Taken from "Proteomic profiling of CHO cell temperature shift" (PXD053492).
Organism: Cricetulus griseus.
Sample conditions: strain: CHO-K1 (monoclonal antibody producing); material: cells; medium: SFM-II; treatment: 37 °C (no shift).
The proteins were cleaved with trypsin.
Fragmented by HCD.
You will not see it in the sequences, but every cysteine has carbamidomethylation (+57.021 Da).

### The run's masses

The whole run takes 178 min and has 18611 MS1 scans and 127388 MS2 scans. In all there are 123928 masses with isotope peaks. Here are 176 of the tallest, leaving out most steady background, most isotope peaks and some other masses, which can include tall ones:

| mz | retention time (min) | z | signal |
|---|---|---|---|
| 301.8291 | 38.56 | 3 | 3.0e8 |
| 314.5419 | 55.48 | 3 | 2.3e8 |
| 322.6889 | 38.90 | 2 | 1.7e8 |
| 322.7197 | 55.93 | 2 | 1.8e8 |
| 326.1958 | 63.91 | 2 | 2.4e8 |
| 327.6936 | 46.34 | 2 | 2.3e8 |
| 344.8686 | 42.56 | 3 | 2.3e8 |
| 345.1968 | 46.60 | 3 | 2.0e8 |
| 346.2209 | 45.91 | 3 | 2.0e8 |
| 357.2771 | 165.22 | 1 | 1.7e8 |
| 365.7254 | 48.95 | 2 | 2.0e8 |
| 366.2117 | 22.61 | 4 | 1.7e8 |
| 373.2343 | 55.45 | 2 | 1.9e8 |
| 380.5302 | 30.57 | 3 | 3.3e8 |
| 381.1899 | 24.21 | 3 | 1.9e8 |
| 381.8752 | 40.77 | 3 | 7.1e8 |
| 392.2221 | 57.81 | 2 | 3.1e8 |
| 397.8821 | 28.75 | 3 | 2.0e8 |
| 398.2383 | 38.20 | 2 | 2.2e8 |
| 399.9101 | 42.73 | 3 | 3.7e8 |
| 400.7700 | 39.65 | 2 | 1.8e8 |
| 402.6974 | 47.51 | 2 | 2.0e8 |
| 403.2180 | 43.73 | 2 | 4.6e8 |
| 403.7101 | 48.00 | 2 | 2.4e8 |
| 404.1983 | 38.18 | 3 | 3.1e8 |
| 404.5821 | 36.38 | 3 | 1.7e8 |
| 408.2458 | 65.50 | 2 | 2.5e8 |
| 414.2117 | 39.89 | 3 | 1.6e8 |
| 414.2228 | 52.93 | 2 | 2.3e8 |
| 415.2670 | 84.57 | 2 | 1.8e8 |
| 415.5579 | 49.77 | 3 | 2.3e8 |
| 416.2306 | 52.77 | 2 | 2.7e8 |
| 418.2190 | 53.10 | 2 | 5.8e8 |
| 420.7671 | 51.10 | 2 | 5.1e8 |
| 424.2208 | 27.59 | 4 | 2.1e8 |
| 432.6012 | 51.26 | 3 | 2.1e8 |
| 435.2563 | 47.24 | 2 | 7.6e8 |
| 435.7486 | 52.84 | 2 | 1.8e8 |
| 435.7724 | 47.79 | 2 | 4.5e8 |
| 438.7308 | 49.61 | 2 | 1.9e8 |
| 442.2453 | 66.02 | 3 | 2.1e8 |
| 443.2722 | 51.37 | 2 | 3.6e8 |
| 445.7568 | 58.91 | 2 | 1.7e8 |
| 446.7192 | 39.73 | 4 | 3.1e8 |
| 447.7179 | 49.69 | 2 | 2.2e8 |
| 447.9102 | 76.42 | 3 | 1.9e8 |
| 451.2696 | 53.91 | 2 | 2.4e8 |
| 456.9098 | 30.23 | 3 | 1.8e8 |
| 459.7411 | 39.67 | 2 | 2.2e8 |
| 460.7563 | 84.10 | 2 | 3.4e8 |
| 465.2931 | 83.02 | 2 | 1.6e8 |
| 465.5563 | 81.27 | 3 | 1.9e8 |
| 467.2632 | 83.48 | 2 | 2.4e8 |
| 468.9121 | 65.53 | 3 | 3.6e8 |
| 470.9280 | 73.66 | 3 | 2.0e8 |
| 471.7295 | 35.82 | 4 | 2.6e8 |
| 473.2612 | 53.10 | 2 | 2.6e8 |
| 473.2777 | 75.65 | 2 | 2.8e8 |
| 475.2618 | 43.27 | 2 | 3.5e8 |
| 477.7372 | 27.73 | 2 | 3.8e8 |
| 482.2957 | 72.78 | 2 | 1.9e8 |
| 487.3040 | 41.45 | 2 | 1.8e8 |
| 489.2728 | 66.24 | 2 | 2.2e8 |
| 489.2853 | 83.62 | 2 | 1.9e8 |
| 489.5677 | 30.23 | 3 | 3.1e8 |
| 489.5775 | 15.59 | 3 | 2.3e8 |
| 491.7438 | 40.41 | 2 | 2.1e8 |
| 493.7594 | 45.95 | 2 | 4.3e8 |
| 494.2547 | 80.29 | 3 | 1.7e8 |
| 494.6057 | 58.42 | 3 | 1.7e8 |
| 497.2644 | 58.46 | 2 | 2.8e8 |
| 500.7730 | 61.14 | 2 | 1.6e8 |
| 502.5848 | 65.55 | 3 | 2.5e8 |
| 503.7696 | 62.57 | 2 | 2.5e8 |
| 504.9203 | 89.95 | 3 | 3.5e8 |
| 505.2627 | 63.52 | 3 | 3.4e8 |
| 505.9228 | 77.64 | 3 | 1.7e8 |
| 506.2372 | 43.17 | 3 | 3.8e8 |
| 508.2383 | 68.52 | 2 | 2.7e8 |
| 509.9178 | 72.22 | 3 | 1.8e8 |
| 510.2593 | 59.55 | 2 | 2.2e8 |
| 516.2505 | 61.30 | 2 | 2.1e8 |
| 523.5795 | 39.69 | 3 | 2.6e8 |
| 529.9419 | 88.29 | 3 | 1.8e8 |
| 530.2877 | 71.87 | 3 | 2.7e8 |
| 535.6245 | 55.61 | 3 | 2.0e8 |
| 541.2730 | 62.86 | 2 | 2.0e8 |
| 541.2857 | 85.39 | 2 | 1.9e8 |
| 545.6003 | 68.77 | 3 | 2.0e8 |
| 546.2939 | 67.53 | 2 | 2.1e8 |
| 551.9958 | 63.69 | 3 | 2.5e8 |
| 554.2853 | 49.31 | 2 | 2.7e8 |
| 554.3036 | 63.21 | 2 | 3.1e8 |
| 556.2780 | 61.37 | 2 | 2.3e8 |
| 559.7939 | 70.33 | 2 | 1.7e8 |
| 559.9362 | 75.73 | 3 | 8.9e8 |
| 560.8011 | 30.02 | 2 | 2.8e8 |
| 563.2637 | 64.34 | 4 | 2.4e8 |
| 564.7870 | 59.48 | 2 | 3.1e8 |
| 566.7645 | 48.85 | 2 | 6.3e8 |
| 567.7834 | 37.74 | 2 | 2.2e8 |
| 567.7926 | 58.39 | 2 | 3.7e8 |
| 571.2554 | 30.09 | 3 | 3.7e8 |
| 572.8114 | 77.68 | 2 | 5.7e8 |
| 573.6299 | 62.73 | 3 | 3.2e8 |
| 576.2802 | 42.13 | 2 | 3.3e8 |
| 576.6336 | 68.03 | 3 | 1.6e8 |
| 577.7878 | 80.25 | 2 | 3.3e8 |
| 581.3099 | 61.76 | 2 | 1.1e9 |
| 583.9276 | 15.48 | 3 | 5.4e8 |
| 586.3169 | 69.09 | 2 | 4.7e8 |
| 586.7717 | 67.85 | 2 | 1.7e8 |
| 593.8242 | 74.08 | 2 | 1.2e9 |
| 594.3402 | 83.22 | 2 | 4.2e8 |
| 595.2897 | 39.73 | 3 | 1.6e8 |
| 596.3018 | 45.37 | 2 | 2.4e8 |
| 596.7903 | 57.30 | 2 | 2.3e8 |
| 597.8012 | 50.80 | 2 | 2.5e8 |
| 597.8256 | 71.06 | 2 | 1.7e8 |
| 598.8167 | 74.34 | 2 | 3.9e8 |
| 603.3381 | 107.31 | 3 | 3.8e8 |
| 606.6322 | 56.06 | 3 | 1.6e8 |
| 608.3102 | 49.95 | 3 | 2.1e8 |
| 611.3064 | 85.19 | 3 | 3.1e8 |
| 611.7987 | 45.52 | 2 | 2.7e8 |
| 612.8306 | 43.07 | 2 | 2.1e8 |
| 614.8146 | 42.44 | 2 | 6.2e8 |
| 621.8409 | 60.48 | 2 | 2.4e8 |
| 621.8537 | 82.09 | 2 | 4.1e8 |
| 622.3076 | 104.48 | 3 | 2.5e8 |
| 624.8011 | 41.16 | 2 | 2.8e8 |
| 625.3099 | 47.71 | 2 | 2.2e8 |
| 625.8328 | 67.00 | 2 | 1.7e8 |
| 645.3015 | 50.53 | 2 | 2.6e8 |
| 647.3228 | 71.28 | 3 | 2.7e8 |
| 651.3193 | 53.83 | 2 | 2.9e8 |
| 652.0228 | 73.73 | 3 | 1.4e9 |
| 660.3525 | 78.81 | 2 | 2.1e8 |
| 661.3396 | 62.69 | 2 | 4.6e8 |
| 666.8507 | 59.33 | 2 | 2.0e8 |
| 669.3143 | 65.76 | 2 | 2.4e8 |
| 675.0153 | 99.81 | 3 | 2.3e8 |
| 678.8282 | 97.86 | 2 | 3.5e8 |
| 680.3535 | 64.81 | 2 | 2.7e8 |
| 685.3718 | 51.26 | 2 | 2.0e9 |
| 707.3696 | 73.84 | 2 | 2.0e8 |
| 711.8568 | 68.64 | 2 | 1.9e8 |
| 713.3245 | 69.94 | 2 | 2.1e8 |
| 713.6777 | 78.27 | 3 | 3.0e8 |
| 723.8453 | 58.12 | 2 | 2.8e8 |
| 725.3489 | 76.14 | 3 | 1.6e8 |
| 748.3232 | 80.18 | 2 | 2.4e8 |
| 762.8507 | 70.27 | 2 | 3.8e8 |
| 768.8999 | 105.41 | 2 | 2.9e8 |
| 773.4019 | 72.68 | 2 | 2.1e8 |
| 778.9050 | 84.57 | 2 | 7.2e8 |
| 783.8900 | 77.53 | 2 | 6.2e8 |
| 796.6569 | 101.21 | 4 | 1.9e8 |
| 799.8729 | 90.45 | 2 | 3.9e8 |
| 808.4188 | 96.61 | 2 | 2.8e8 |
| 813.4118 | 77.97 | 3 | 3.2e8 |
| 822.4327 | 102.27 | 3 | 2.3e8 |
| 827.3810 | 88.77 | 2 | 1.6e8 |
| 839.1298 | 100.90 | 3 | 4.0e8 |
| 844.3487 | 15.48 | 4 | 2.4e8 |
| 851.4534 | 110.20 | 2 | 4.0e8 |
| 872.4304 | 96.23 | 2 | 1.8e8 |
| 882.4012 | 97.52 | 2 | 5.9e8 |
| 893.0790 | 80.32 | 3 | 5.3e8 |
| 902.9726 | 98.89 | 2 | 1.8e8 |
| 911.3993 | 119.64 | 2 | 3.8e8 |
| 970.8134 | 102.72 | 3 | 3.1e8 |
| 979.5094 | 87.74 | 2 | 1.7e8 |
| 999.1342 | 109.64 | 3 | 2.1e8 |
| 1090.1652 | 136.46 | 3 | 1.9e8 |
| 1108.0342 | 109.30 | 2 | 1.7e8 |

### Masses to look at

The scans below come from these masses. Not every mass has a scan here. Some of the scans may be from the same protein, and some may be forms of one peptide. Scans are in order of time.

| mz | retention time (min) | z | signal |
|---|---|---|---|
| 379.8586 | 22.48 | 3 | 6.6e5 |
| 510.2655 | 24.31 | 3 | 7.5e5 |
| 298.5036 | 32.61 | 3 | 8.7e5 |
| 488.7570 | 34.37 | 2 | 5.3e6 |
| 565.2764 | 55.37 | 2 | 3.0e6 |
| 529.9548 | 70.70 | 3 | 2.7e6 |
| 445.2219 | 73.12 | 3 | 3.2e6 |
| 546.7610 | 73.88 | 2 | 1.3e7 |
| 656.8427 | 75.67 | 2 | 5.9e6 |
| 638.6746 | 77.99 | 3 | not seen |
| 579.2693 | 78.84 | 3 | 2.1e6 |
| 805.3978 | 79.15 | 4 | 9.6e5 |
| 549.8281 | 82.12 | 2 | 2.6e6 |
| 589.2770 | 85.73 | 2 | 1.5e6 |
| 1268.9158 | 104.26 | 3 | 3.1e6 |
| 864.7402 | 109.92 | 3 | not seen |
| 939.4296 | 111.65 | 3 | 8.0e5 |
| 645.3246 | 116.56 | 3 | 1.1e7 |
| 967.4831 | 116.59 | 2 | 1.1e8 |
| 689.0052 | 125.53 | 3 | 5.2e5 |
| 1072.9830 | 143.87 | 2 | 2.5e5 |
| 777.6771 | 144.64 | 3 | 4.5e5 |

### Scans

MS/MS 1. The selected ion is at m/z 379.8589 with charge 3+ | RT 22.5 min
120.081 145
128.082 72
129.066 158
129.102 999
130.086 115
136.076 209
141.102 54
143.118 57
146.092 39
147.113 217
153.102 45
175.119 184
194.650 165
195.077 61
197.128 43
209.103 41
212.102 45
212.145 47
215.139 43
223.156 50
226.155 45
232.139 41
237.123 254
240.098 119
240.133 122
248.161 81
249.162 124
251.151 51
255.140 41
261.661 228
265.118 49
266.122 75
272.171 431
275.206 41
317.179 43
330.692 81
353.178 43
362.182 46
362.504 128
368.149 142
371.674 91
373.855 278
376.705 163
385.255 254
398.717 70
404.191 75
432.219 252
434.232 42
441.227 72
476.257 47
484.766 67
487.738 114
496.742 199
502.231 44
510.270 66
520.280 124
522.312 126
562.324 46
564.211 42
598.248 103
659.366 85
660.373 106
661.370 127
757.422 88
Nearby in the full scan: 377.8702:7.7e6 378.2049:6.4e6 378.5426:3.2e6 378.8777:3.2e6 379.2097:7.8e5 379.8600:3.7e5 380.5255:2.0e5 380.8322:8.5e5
Interpreted peaks:
m/z 175.119: y1 +R
m/z 272.171: y2 +P
m/z 385.255: y3 +L
m/z 522.312: y4 +H
m/z 261.661: y4++
m/z 376.705: y6++ +TE
m/z 441.227: y7++ +E
m/z 317.179: y5-H2O++
m/z 432.219: y7-H2O++
m/z 496.742: y8-NH3++
m/z 240.098: b2-NH3
m/z 598.248: b5-H2O
m/z 373.855: p-H2O+++
Possible peptides:
- QQETEHLPR (prob. 0.99)

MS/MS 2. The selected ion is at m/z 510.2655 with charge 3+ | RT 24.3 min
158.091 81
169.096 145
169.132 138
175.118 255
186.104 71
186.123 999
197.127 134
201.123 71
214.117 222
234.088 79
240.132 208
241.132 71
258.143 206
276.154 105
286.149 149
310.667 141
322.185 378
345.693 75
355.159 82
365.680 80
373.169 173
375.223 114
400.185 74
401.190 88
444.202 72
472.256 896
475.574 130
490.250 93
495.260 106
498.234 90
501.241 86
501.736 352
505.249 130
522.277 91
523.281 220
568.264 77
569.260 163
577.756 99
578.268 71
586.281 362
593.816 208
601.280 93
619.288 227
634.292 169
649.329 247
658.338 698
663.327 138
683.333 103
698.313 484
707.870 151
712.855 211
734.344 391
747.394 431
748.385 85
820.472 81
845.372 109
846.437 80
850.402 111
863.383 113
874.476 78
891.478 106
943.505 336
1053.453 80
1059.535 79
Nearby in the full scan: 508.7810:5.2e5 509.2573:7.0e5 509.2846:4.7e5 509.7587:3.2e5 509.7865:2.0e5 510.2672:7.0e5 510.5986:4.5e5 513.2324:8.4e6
Interpreted peaks:
m/z 276.154: y2 +EK
m/z 375.223: y3 +V
m/z 490.250: y4 +D
m/z 619.288: y5 +E
m/z 943.505: y8 +PVK
m/z 472.256: y8++
m/z 593.816: y10++ +KD
m/z 658.338: y11++ +E
m/z 707.870: y12++ +V
m/z 214.117: b2 +NV
m/z 586.281: b5 +EKD
m/z 683.333: b6 +P
m/z 258.143: y2-H2O
m/z 601.280: y5-H2O
m/z 365.680: y6-NH3++
m/z 649.329: y11-H2O++
m/z 568.264: b5-H2O
m/z 569.260: b5-NH3
m/z 186.123: a2
m/z 169.132: PV-CO internal
m/z 197.127: PV internal
m/z 355.159: EKD-H2O internal
m/z 373.169: EKD internal
Possible peptides:
- NVEKDPVKEDVEK (prob. 0.99)

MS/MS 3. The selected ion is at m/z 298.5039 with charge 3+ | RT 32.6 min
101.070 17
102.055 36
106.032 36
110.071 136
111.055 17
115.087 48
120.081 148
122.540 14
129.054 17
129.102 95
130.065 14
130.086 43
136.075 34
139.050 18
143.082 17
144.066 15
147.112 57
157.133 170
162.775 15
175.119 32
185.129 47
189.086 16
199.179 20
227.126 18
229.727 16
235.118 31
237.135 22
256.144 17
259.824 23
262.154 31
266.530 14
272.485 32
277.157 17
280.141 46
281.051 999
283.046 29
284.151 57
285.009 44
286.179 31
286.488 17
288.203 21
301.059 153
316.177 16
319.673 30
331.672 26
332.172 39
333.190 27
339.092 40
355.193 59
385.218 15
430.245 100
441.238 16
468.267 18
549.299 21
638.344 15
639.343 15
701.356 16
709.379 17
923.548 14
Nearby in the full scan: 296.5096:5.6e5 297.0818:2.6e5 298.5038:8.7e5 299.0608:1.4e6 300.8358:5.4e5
Interpreted peaks:
m/z 147.112: y1 +K
m/z 333.190: y2 +W
m/z 430.245: y3 +P
m/z 638.344: y5 +AH
m/z 319.673: y5++
m/z 709.379: y6 +A
m/z 355.193: y6++
m/z 185.129: b2 +AL
m/z 129.102: y1-H2O
m/z 130.086: y1-NH3
m/z 157.133: a2
m/z 280.141: AAH internal
m/z 110.071: imm. H
Possible peptides:
- ALAAHPWK (prob. 0.99)

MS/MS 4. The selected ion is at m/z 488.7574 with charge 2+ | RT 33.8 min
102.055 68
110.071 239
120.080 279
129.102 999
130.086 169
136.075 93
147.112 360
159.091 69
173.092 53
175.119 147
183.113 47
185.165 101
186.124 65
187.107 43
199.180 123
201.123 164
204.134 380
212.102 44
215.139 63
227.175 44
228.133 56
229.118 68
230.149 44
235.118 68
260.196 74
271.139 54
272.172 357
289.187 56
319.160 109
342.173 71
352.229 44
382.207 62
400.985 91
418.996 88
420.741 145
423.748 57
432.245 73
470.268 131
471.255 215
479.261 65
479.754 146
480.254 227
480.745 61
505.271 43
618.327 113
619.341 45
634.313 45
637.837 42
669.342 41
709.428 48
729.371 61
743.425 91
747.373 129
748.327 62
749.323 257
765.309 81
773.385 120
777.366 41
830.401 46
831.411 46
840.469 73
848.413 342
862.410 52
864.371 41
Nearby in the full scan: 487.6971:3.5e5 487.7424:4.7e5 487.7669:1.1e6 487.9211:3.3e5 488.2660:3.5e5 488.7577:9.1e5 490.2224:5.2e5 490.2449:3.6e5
Interpreted peaks:
m/z 147.112: y1 +K
m/z 204.134: y2 +G
m/z 319.160: y3 +D
m/z 432.245: y4 +L
m/z 618.327: y5 +W
m/z 747.373: y6 +E
m/z 848.413: y7 +T
m/z 230.149: b2 +KT
m/z 773.385: b6
m/z 830.401: b7 +G
m/z 129.102: y1-H2O
m/z 130.086: y1-NH3
m/z 186.124: y2-H2O
m/z 187.107: y2-NH3
m/z 479.754: p-H2O++
m/z 102.055: imm. E
m/z 159.091: imm. W
m/z 831.411: b7 isotope
Possible peptides:
- KTEWLDGK (prob. 0.99)

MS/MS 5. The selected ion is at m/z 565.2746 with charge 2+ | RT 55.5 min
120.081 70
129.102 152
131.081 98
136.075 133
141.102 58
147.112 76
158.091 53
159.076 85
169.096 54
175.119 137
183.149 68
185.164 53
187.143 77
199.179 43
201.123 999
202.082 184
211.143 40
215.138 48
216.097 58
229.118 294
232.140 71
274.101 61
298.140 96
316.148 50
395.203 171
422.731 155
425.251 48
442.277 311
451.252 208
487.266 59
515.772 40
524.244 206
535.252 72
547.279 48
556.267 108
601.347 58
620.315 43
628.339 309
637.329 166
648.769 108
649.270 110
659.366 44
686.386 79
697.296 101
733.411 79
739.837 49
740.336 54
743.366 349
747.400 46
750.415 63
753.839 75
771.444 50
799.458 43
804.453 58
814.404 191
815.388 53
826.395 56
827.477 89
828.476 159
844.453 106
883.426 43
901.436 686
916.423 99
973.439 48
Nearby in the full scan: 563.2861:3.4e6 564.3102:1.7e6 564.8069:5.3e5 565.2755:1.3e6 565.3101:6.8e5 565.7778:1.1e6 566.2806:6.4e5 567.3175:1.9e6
Interpreted peaks:
m/z 175.119: y1 +R
m/z 232.140: y2 +G
m/z 442.277: y4 +PL
m/z 628.339: y6 +GE
m/z 743.366: y7 +D
m/z 814.404: y8 +A
m/z 901.436: y9 +S
m/z 229.118: b2 +DI
m/z 316.148: b3 +S
m/z 158.091: y1-NH3
m/z 425.251: y4-NH3
m/z 883.426: y9-H2O
m/z 298.140: b3-H2O
m/z 201.123: a2
m/z 556.267: p-H2O++
m/z 131.081: SA-CO internal
m/z 159.076: SA internal
m/z 183.149: PL-CO internal
m/z 211.143: PL internal
m/z 274.101: SAD internal
Possible peptides:
- DISADGEPLGR (prob. 0.99)

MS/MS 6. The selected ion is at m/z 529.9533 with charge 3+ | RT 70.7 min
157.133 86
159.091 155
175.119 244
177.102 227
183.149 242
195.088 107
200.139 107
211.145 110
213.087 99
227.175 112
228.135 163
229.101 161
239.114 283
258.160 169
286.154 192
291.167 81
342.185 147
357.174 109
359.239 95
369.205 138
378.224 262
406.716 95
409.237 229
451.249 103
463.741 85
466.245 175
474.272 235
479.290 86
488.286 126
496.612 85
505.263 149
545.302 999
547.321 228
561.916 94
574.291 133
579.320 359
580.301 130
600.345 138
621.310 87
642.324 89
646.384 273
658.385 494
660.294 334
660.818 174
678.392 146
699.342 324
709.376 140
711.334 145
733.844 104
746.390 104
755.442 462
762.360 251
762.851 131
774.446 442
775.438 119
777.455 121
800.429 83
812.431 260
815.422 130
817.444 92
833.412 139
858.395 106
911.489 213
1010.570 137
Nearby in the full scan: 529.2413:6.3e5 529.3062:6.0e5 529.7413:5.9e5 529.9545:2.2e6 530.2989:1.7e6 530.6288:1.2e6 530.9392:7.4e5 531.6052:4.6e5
Interpreted peaks:
m/z 175.119: y1 +R
m/z 359.239: y3 +AL
m/z 488.286: y4 +E
m/z 545.302: y5 +G
m/z 658.385: y6 +L
m/z 755.442: y7 +P
m/z 378.224: y7++
m/z 746.390: b6
m/z 833.412: b7 +S
m/z 258.160: b2-H2O
m/z 642.324: b12-NH3++
m/z 357.174: NLE internal
Possible peptides:
- FKNLENSPLGEALR (prob. 0.99)

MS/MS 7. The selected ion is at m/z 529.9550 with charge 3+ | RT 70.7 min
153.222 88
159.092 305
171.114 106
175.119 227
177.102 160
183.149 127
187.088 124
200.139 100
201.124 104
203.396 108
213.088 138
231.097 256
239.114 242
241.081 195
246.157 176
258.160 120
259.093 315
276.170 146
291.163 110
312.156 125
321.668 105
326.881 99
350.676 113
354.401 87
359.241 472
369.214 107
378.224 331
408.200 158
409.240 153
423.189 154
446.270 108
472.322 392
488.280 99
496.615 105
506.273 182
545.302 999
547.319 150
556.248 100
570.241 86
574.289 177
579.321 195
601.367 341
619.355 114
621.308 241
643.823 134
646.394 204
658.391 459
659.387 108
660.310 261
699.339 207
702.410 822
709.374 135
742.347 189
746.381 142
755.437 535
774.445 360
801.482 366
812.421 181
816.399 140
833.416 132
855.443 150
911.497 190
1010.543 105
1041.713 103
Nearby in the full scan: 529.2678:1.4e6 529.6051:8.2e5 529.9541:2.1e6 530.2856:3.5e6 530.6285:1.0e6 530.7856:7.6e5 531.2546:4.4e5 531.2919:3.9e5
The same precursor as scan 6 and at about the same time. The peaks in common include scan 6's b7, y1, y3, y4, y5, y6, y7 and y7++.
Interpreted peaks:
m/z 175.119: y1 +R
m/z 359.241: y3 +AL
m/z 488.280: y4 +E
m/z 545.302: y5 +G
m/z 658.391: y6 +L
m/z 755.437: y7 +P
m/z 378.224: y7++
m/z 276.170: b2 +FK
m/z 746.381: b6
m/z 833.416: b7 +S
m/z 369.214: y7-H2O++
m/z 258.160: b2-H2O
m/z 816.399: b7-NH3
m/z 408.200: b7-H2O++
Possible peptides:
- FKNLENSPLGEALR (prob. 0.99)

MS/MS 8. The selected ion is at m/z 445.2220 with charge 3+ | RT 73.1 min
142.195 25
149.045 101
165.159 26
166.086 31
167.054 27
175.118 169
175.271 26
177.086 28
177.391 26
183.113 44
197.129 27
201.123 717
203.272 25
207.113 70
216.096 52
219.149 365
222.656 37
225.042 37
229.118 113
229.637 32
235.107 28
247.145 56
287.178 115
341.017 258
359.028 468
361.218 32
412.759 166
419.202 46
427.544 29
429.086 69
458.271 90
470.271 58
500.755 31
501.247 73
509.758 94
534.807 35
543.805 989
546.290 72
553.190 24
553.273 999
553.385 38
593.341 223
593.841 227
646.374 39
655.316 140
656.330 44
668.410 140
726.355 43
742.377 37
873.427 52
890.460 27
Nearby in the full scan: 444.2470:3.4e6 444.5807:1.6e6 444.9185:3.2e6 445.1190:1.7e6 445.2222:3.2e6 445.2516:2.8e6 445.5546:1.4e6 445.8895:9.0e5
Interpreted peaks:
m/z 175.118: y1 +R
m/z 222.656: y3++ +LR
m/z 287.178: y4++ +E
m/z 890.460: y7 +MAD
m/z 509.758: y8++ +Q
m/z 553.273: y9++ +S
m/z 229.118: b2 +DL
m/z 742.377: y6-NH3
m/z 873.427: y7-NH3
m/z 500.755: y8-H2O++
m/z 501.247: y8-NH3++
m/z 201.123: a2
Possible peptides:
- DLSQMADELRR (prob. 0.99)

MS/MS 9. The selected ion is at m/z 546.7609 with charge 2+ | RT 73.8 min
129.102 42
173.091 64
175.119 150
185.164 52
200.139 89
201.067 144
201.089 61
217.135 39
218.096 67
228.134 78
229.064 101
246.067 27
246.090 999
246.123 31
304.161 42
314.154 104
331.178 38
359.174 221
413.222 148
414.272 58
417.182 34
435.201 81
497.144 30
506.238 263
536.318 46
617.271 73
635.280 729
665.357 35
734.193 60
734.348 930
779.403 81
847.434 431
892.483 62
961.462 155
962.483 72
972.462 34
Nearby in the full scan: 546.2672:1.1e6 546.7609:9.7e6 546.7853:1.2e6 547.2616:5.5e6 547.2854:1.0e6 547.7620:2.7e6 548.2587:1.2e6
Interpreted peaks:
m/z 175.119: y1 +R
m/z 304.161: y2 +E
m/z 435.201: y3 +M
m/z 506.238: y4 +A
m/z 635.280: y5 +E
m/z 734.348: y6 +V
m/z 847.434: y7 +I
m/z 246.090: b2 +MN
m/z 359.174: b3 +I
m/z 617.271: y5-H2O
m/z 229.064: b2-NH3
m/z 218.096: a2
m/z 331.178: a3
m/z 173.091: EA-CO internal
m/z 200.139: NI-CO internal
m/z 201.089: EA internal
m/z 228.134: NI internal
Possible peptides:
- MNIVEAMER (prob. 0.99)

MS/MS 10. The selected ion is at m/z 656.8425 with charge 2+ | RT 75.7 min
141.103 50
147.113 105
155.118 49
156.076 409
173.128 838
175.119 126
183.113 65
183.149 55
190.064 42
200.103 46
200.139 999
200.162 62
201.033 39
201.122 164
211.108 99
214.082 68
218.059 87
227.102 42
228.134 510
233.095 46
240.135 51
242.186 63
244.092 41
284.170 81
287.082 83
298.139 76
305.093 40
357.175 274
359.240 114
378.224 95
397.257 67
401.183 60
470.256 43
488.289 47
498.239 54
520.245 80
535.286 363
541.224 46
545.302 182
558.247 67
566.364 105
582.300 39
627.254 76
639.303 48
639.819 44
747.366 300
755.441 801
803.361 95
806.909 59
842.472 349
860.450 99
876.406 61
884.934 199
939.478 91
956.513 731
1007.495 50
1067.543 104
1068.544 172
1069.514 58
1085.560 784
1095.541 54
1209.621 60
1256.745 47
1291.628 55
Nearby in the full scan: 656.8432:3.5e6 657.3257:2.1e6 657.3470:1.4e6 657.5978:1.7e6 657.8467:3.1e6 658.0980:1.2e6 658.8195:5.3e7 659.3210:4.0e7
Compared with scan 6, this peptide measures about 275.17 Da lighter. The peaks in common include that scan's y1, y3, y4, y5, y7 and y7++. Moved by the same mass: scan 6's b7 to 558.247 (b5 here).
Interpreted peaks:
m/z 175.119: y1 +R
m/z 359.240: y3 +AL
m/z 488.289: y4 +E
m/z 545.302: y5 +G
m/z 755.441: y7 +PL
m/z 378.224: y7++
m/z 842.472: y8 +S
m/z 956.513: y9 +N
m/z 1085.560: y10 +E
m/z 228.134: b2 +NL
m/z 357.175: b3 +E
m/z 558.247: b5 +NS
m/z 939.478: y9-NH3
m/z 1067.543: y10-H2O
m/z 1068.544: y10-NH3
m/z 211.108: b2-NH3
m/z 541.224: b5-NH3
m/z 200.139: a2
m/z 244.092: EN internal
Possible peptides:
- NLENSPLGEALR (prob. 0.99)

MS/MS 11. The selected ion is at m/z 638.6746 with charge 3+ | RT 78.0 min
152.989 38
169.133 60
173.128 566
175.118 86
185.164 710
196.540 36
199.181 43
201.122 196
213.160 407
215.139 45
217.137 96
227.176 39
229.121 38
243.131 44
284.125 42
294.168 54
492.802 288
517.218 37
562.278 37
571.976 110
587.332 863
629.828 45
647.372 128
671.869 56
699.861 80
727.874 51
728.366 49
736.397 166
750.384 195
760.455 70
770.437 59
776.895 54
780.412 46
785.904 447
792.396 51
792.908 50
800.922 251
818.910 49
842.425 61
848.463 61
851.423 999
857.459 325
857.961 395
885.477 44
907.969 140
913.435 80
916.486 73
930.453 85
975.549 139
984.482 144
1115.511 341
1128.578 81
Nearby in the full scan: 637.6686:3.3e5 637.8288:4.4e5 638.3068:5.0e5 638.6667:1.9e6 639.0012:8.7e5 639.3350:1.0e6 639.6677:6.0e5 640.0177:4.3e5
Interpreted peaks: -
Possible peptides: none found

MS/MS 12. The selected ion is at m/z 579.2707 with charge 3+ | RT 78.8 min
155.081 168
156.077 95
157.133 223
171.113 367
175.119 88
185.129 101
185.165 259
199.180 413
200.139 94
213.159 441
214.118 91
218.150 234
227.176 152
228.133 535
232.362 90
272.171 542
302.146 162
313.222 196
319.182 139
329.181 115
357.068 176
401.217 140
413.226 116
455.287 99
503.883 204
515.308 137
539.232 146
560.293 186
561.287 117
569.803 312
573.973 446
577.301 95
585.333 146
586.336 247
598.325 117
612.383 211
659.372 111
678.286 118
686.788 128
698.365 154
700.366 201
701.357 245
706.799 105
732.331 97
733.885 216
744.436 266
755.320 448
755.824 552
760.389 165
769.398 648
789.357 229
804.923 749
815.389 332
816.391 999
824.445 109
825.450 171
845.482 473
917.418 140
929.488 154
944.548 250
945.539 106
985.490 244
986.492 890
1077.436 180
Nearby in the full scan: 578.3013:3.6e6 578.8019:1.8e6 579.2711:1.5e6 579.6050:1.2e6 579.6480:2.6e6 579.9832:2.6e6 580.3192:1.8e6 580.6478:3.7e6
Interpreted peaks:
m/z 156.077: y1 +H
m/z 413.226: y3 +TR
m/z 560.293: y4 +F
m/z 732.331: y6 +GD
m/z 789.357: y7 +G
m/z 917.418: y8 +Q
m/z 1077.436: y9 +C
m/z 539.232: y9++
m/z 678.286: y11++ +FM
m/z 706.799: y12++ +G
m/z 755.320: y13++ +P
m/z 503.883: y13+++
m/z 227.176: b2 +II
m/z 199.180: a2
m/z 755.824: y13++ isotope
Possible peptides:
- IIPGFMCQGGDFTRH (prob. 0.99)

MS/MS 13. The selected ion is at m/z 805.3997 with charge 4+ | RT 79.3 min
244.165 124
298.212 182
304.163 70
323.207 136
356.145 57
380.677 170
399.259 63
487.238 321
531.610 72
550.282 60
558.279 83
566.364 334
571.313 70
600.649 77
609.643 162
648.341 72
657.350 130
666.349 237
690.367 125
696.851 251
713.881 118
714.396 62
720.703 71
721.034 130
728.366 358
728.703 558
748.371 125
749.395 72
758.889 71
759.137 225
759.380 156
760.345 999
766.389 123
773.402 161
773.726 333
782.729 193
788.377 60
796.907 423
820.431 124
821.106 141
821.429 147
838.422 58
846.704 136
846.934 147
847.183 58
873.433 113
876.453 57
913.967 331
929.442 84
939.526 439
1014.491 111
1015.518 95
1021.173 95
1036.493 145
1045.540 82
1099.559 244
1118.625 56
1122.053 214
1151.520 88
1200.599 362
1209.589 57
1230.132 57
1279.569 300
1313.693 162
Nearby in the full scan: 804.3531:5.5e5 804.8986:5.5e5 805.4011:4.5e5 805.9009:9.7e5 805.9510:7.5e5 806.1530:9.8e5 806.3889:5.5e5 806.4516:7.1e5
Interpreted peaks:
m/z 304.163: y2 +ER
m/z 760.345: y6
m/z 380.677: y6++
m/z 873.433: y7 +I
m/z 1036.493: y8 +Y
m/z 1151.520: y9 +D
m/z 1279.569: y11 +GA
m/z 1045.540: y18++
m/z 773.402: y20+++ +EV
m/z 758.889: y26++++
m/z 796.907: b14++
m/z 531.610: b14+++
m/z 913.967: b16++ +PH
m/z 609.643: b16+++
m/z 666.349: b18+++ +IG
m/z 728.366: b20+++ +AD
m/z 782.729: b21+++ +Y
m/z 1230.132: b22++ +I
m/z 820.431: b22+++
m/z 728.703: b20+++ isotope
m/z 759.137: y26++++ isotope
Possible peptides:
- ADFREPNAEVPRPIPHIGADYIPTEEER (prob. 0.90)

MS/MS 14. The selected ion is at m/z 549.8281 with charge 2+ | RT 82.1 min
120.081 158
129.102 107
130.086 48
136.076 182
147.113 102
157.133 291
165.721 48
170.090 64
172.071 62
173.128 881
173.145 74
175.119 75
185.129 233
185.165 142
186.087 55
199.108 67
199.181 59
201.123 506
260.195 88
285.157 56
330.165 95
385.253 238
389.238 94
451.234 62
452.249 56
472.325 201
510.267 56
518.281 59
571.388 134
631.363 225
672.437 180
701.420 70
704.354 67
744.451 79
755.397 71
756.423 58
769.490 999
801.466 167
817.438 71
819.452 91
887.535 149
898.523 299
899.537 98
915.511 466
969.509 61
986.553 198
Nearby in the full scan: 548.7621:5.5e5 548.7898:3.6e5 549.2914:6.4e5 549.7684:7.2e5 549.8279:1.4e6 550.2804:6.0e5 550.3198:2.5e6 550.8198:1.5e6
Interpreted peaks:
m/z 175.119: y1 +R
m/z 472.325: y4 +ALL
m/z 571.388: y5 +V
m/z 672.437: y6 +T
m/z 769.490: y7 +P
m/z 385.253: y7++
m/z 898.523: y8 +E
m/z 201.123: b2 +SL
m/z 330.165: b3 +E
m/z 173.128: a2
m/z 157.133: AL-CO internal
m/z 185.129: AL internal
m/z 199.108: PT internal
Possible peptides:
- SLEPTVALLR (prob. 0.99)

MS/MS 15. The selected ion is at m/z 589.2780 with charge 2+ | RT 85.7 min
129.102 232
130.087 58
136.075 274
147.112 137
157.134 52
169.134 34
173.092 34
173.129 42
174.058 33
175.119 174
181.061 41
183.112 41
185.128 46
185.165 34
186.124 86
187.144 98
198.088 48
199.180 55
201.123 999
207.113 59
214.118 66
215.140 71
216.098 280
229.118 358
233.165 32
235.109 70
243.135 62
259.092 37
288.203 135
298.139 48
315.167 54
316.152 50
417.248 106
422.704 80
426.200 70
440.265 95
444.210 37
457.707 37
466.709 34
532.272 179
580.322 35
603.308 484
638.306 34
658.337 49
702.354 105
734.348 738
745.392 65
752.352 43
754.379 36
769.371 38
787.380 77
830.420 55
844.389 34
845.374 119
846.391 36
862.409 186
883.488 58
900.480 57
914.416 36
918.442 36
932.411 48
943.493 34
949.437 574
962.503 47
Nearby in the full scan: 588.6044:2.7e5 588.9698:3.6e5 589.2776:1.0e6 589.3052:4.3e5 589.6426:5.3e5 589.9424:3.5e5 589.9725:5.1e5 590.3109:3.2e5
Relative to scan 8, the neutral mass is about 156.10 Da lighter. Shared peaks include that scan's b2 and y1. Moved by the same mass: scan 8's y7 to 734.348 (y6 here).
Interpreted peaks:
m/z 175.119: y1 +R
m/z 288.203: y2 +L
m/z 417.248: y3 +E
m/z 532.272: y4 +D
m/z 603.308: y5 +A
m/z 734.348: y6 +M
m/z 862.409: y7 +Q
m/z 949.437: y8 +S
m/z 229.118: b2 +DL
m/z 316.152: b3 +S
m/z 444.210: b4 +Q
m/z 844.389: y7-H2O
m/z 845.374: y7-NH3
m/z 422.704: y7-H2O++
m/z 932.411: y8-NH3
m/z 466.709: y8-NH3++
m/z 298.139: b3-H2O
m/z 426.200: b4-H2O
m/z 201.123: a2
m/z 198.088: SQ-H2O internal
m/z 215.140: EL-CO internal
m/z 216.098: SQ internal
m/z 243.135: EL internal
Possible peptides:
- DLSQMADELR (prob. 0.99)

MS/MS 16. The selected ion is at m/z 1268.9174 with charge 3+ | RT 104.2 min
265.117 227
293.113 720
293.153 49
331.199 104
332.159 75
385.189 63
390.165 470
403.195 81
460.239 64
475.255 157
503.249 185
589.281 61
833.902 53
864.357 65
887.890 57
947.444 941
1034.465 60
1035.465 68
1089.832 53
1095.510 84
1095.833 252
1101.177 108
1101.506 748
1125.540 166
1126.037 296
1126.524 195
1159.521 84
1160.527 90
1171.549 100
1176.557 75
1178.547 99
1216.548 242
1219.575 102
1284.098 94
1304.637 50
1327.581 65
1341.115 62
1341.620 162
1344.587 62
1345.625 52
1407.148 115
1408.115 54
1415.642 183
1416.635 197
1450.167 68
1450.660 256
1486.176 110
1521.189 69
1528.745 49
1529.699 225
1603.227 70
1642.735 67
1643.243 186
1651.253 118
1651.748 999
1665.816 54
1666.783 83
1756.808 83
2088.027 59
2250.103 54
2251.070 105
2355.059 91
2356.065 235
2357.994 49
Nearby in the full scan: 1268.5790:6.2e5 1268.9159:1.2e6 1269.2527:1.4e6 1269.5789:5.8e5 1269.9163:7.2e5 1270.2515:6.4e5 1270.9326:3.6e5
Interpreted peaks:
m/z 331.199: y3 +SPK
m/z 460.239: y4 +E
m/z 589.281: y5 +E
m/z 947.444: y8 +PNF
m/z 1159.521: y10 +PD
m/z 1216.548: y11 +G
m/z 1344.587: y12 +Q
m/z 1415.642: y13 +A
m/z 1528.745: y14 +I
m/z 1665.816: y15 +H
m/z 2250.103: y21
m/z 1125.540: y21++
m/z 1219.575: y23++ +ST
m/z 1284.098: y24++ +E
m/z 1341.620: y25++ +N[Deamidated]
m/z 1407.148: y26++ +M
m/z 1450.660: y27++ +S
m/z 1486.176: y28++ +A
m/z 1529.699: y29++ +S
m/z 1603.227: y30++ +F
m/z 1651.748: y31++ +P
m/z 1756.808: y33++ +PI
m/z 1171.549: y33+++
m/z 293.113: b2 +YE
m/z 390.165: b3 +P
m/z 503.249: b4 +I
m/z 1327.581: y12-NH3
m/z 1521.189: y29-NH3++
m/z 1642.735: y31-H2O++
m/z 1643.243: y31-NH3++
m/z 265.117: a2
m/z 475.255: a4
m/z 332.159: PFS internal
m/z 403.195: PFSA internal
m/z 1126.037: y21++ isotope
m/z 1160.527: y10 isotope
m/z 1416.635: y13 isotope
Possible peptides:
- YEPIPFSASMN[Deamidated]ESTPTGITDHIAQGPDPNFEESPK (prob. 0.98)

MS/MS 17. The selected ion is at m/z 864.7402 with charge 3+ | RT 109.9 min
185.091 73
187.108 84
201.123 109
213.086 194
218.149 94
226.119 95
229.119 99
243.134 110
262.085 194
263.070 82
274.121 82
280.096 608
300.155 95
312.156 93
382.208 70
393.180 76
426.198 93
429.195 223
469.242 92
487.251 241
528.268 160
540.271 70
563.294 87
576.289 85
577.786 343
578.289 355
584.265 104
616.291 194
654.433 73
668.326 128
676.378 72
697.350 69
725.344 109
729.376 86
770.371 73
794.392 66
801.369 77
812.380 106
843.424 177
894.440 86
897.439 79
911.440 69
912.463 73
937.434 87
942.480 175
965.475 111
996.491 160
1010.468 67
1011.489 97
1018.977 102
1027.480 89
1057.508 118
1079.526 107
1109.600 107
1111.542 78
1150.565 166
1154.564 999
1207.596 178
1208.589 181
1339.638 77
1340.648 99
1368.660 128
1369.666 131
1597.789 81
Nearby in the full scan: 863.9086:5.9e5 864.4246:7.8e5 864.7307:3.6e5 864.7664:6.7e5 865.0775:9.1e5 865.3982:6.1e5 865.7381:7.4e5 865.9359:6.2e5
Interpreted peaks:
m/z 280.096: y2 +CT
m/z 393.180: b4
m/z 563.294: b6 +GI
m/z 676.378: b7 +L
m/z 382.208: b8++ +S
m/z 894.440: b9 +M
m/z 965.475: b10 +A
m/z 1079.526: b11 +N
m/z 540.271: b11++
m/z 1150.565: b12 +A
m/z 1207.596: b13 +G
m/z 262.085: y2-H2O
m/z 226.119: AGP internal
Possible peptides:
- HTGPGILSMANAGPNTNGSQFFICT (prob. 0.90)

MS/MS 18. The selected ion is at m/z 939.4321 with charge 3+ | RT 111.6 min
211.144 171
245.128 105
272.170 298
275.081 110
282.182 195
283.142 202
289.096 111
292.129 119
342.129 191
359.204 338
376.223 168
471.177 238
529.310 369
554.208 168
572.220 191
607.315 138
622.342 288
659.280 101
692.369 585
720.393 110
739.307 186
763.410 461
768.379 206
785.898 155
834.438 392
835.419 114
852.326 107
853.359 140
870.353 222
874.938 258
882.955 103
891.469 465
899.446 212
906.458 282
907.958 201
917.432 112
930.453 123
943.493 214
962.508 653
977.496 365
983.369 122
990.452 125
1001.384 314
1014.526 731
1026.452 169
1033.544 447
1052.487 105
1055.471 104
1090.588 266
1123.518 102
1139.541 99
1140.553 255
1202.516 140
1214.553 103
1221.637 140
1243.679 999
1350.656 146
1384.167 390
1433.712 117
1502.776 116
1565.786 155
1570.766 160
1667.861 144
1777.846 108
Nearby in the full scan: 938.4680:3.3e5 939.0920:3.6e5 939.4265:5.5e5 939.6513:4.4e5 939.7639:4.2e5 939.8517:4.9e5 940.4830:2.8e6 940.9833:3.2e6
Interpreted peaks: -
Possible peptides: unidentified
Some peaks fit a peptide that may have been co-isolated: SSLCQYMMPDEETPLAAQAYGLSPR, 3+, precursor 939.09. Ions: y2 272.170, y3 359.204, y5 529.310, y6 692.369, b6 739.307, y7 763.410, b7 870.353, y8 891.469, y9 962.508, b8 1001.384, y10 1033.544, y12 1243.679

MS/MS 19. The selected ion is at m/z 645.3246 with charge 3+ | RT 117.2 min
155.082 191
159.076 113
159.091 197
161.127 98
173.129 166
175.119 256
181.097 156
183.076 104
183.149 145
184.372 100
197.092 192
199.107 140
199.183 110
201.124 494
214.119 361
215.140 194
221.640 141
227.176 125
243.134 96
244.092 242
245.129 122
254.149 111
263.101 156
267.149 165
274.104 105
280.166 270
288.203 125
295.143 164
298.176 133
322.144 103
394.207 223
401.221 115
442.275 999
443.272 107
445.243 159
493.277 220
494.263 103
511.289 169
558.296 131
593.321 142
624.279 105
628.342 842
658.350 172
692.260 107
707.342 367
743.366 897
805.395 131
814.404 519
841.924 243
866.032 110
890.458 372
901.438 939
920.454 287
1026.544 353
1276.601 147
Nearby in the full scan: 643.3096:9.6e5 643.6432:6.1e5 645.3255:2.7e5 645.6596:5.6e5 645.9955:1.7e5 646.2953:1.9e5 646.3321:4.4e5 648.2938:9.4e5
Relative to scan 5, this peptide measures about 804.42 Da heavier. Recurring here: scan 5's y1, y4, y6, y7, y8 and y9.
Interpreted peaks:
m/z 175.119: y1 +R
m/z 442.275: y4 +PLG
m/z 221.640: y4++
m/z 628.342: y6 +GE
m/z 743.366: y7 +D
m/z 814.404: y8 +A
m/z 901.438: y9 +S
m/z 1276.601: y12 +FDI
m/z 214.119: b2 +VN
m/z 511.289: b5 +PTV
m/z 658.350: b6 +F
m/z 920.454: b8 +FD
m/z 197.092: b2-NH3
m/z 394.207: b4-H2O
m/z 493.277: b5-H2O
m/z 494.263: b5-NH3
m/z 159.076: SA internal
m/z 173.129: TV-CO internal
m/z 181.097: PT-H2O internal
m/z 199.107: PT internal
m/z 201.124: TV internal
m/z 244.092: ADG internal
m/z 263.101: FD internal
m/z 267.149: FF-CO internal
m/z 274.104: SAD internal
m/z 280.166: PTV-H2O internal
m/z 295.143: FF internal
m/z 298.176: PTV internal
m/z 445.243: PTVF internal
m/z 707.342: PTVFFD internal
Possible peptides:
- VNPTVFFDISADGEPLGR (prob. 0.99)

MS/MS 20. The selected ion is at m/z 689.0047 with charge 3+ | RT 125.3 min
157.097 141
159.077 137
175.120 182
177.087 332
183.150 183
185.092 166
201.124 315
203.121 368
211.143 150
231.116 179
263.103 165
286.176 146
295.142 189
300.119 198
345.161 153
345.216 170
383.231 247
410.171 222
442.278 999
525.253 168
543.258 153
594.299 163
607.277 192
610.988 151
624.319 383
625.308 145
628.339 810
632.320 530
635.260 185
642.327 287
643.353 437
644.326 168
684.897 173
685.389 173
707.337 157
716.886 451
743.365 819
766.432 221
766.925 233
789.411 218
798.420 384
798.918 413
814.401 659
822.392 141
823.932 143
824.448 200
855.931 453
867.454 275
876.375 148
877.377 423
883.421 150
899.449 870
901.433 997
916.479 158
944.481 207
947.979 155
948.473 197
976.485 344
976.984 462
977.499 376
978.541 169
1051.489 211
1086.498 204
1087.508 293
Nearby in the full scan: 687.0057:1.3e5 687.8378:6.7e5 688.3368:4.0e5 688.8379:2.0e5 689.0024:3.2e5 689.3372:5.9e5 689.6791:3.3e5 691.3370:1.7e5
Against scan 19, the neutral mass is about 131.04 Da heavier. The peaks in common include that scan's y1, y4, y6, y7, y8 and y9. Moved by the same mass: that scan's b2 to 345.161 (b3 here), b5 to 642.327 (b6 here), b8 to 1051.489 (b9 here).
Interpreted peaks:
m/z 175.120: y1 +R
m/z 442.278: y4 +PLG
m/z 628.339: y6 +GE
m/z 743.365: y7 +D
m/z 814.401: y8 +A
m/z 901.433: y9 +S
m/z 231.116: b2 +MV
m/z 345.161: b3 +N
m/z 543.258: b5 +PT
m/z 642.327: b6 +V
m/z 1051.489: b9 +FFD
m/z 883.421: y9-H2O
m/z 525.253: b5-H2O
m/z 624.319: b6-H2O
m/z 625.308: b6-NH3
m/z 203.121: a2
m/z 410.171: FFD internal
m/z 707.337: PTVFFD internal
Possible peptides:
- MVNPTVFFDISADGEPLGR (prob. 0.99)

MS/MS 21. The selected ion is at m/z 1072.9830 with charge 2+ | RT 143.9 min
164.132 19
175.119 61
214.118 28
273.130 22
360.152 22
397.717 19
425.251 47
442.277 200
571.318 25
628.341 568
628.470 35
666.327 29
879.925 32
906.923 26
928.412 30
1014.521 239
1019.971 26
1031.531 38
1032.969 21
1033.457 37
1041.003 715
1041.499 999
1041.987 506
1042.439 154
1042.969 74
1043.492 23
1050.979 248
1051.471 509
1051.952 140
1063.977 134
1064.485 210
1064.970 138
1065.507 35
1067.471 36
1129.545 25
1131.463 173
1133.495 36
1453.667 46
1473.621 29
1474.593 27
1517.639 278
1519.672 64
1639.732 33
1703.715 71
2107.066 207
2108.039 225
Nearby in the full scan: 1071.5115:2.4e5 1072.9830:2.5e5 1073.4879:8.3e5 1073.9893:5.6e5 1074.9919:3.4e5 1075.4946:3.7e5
Interpreted peaks:
m/z 175.119: y1 +R
m/z 442.277: y4 +PLG
m/z 571.318: y5 +E
m/z 628.341: y6 +G
m/z 1014.521: y10
m/z 1129.545: y11 +D
m/z 1131.463: b9
m/z 1517.639: b13
m/z 1703.715: b15 +GE
m/z 425.251: y4-NH3
m/z 1063.977: p-H2O++
m/z 1064.485: p-NH3++
Possible peptides:
- MVNPT[Phospho]VFFDISADGEPLGR (prob. 0.45)

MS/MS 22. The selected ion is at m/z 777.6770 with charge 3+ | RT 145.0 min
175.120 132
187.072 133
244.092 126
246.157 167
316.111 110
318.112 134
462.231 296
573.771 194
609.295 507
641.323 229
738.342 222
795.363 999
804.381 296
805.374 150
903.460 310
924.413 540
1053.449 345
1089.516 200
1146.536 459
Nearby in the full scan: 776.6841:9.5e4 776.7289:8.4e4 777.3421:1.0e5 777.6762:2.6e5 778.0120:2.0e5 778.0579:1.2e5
Interpreted peaks: -
Possible peptides: no confident match

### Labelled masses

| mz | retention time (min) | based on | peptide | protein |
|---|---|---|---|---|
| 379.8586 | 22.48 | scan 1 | QQETEHLPR | Myosin-15-like protein (A0A061I5I0) |
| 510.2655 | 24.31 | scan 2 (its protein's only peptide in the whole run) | NVEKDPVKEDVEK | Probable global transcription activator SNF2L2 isoform X7 (A0A9J7JJ57) (rests on one peptide) |
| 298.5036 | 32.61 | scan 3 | ALAAHPWK | Mpv17 |
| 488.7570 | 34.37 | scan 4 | KTEWLDGK | PPIA |
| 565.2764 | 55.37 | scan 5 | DISADGEPLGR | PPIA |
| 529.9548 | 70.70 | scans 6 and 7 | FKNLENSPLGEALR | Ociad1 |
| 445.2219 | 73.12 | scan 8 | DLSQMADELRR | a variant or close relative of Naa10 |
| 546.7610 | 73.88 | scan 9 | MNIVEAMER | PPIA |
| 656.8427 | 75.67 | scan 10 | NLENSPLGEALR | Ociad1 |
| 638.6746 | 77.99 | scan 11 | unlabelled | - |
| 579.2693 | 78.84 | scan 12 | IIPGFMCQGGDFTRH | PPIA |
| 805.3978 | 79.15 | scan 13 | ADFREPNAEVPRPIPHIGADYIPTEEER | Ociad1 |
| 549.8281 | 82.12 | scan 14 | SLEPTVALLR | Myosin-15-like protein (A0A061I5I0) |
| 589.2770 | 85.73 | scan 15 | DLSQMADELR | a variant or close relative of Naa10 |
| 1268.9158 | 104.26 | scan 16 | YEPIPFSASMN[Deamidated]ESTPTGITDHIAQGPDPNFEESPK | Ociad1 |
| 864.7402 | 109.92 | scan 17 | HTGPGILSMANAGPNTNGSQFFICT | PPIA |
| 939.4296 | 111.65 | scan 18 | unlabelled | - |
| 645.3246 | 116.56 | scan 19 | VNPTVFFDISADGEPLGR | PPIA |
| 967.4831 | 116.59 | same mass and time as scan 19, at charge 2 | VNPTVFFDISADGEPLGR | PPIA |
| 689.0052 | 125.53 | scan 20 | MVNPTVFFDISADGEPLGR | PPIA |
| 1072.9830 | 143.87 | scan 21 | MVNPT[Phospho]VFFDISADGEPLGR (only a guess) | PPIA, if the peptide is right |
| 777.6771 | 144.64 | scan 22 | unlabelled | - |

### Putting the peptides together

- Scans 1 and 14: 2 peptides of Myosin-15-like protein (H671_4g11865, A0A061I5I0). These scans cover residues 339-348 and 587-595 of its 2890 residues.
- Scans 4, 5, 9, 12, 17, 19 and 20: 7 peptides of Peptidyl-prolyl cis-trans isomerase A (PPIA, P14851). These scans cover residues 1-19, 56-70, 92-116, 118-125 and 136-144 of its 164 residues. Scan 21 may belong here too.
- Scans 6, 7, 10, 13 and 16: 4 peptides of OCIA domain-containing protein 1 (Ociad1, G3IEB4). These scans cover residues 5-32, 102-115 and 161-195 of its 247 residues.
- Scans 8 and 15: 2 peptides of N-terminal amino-acid N(alpha)-acetyltransferase NatA (Naa10, A0A8C2LZU7) or of its close relatives.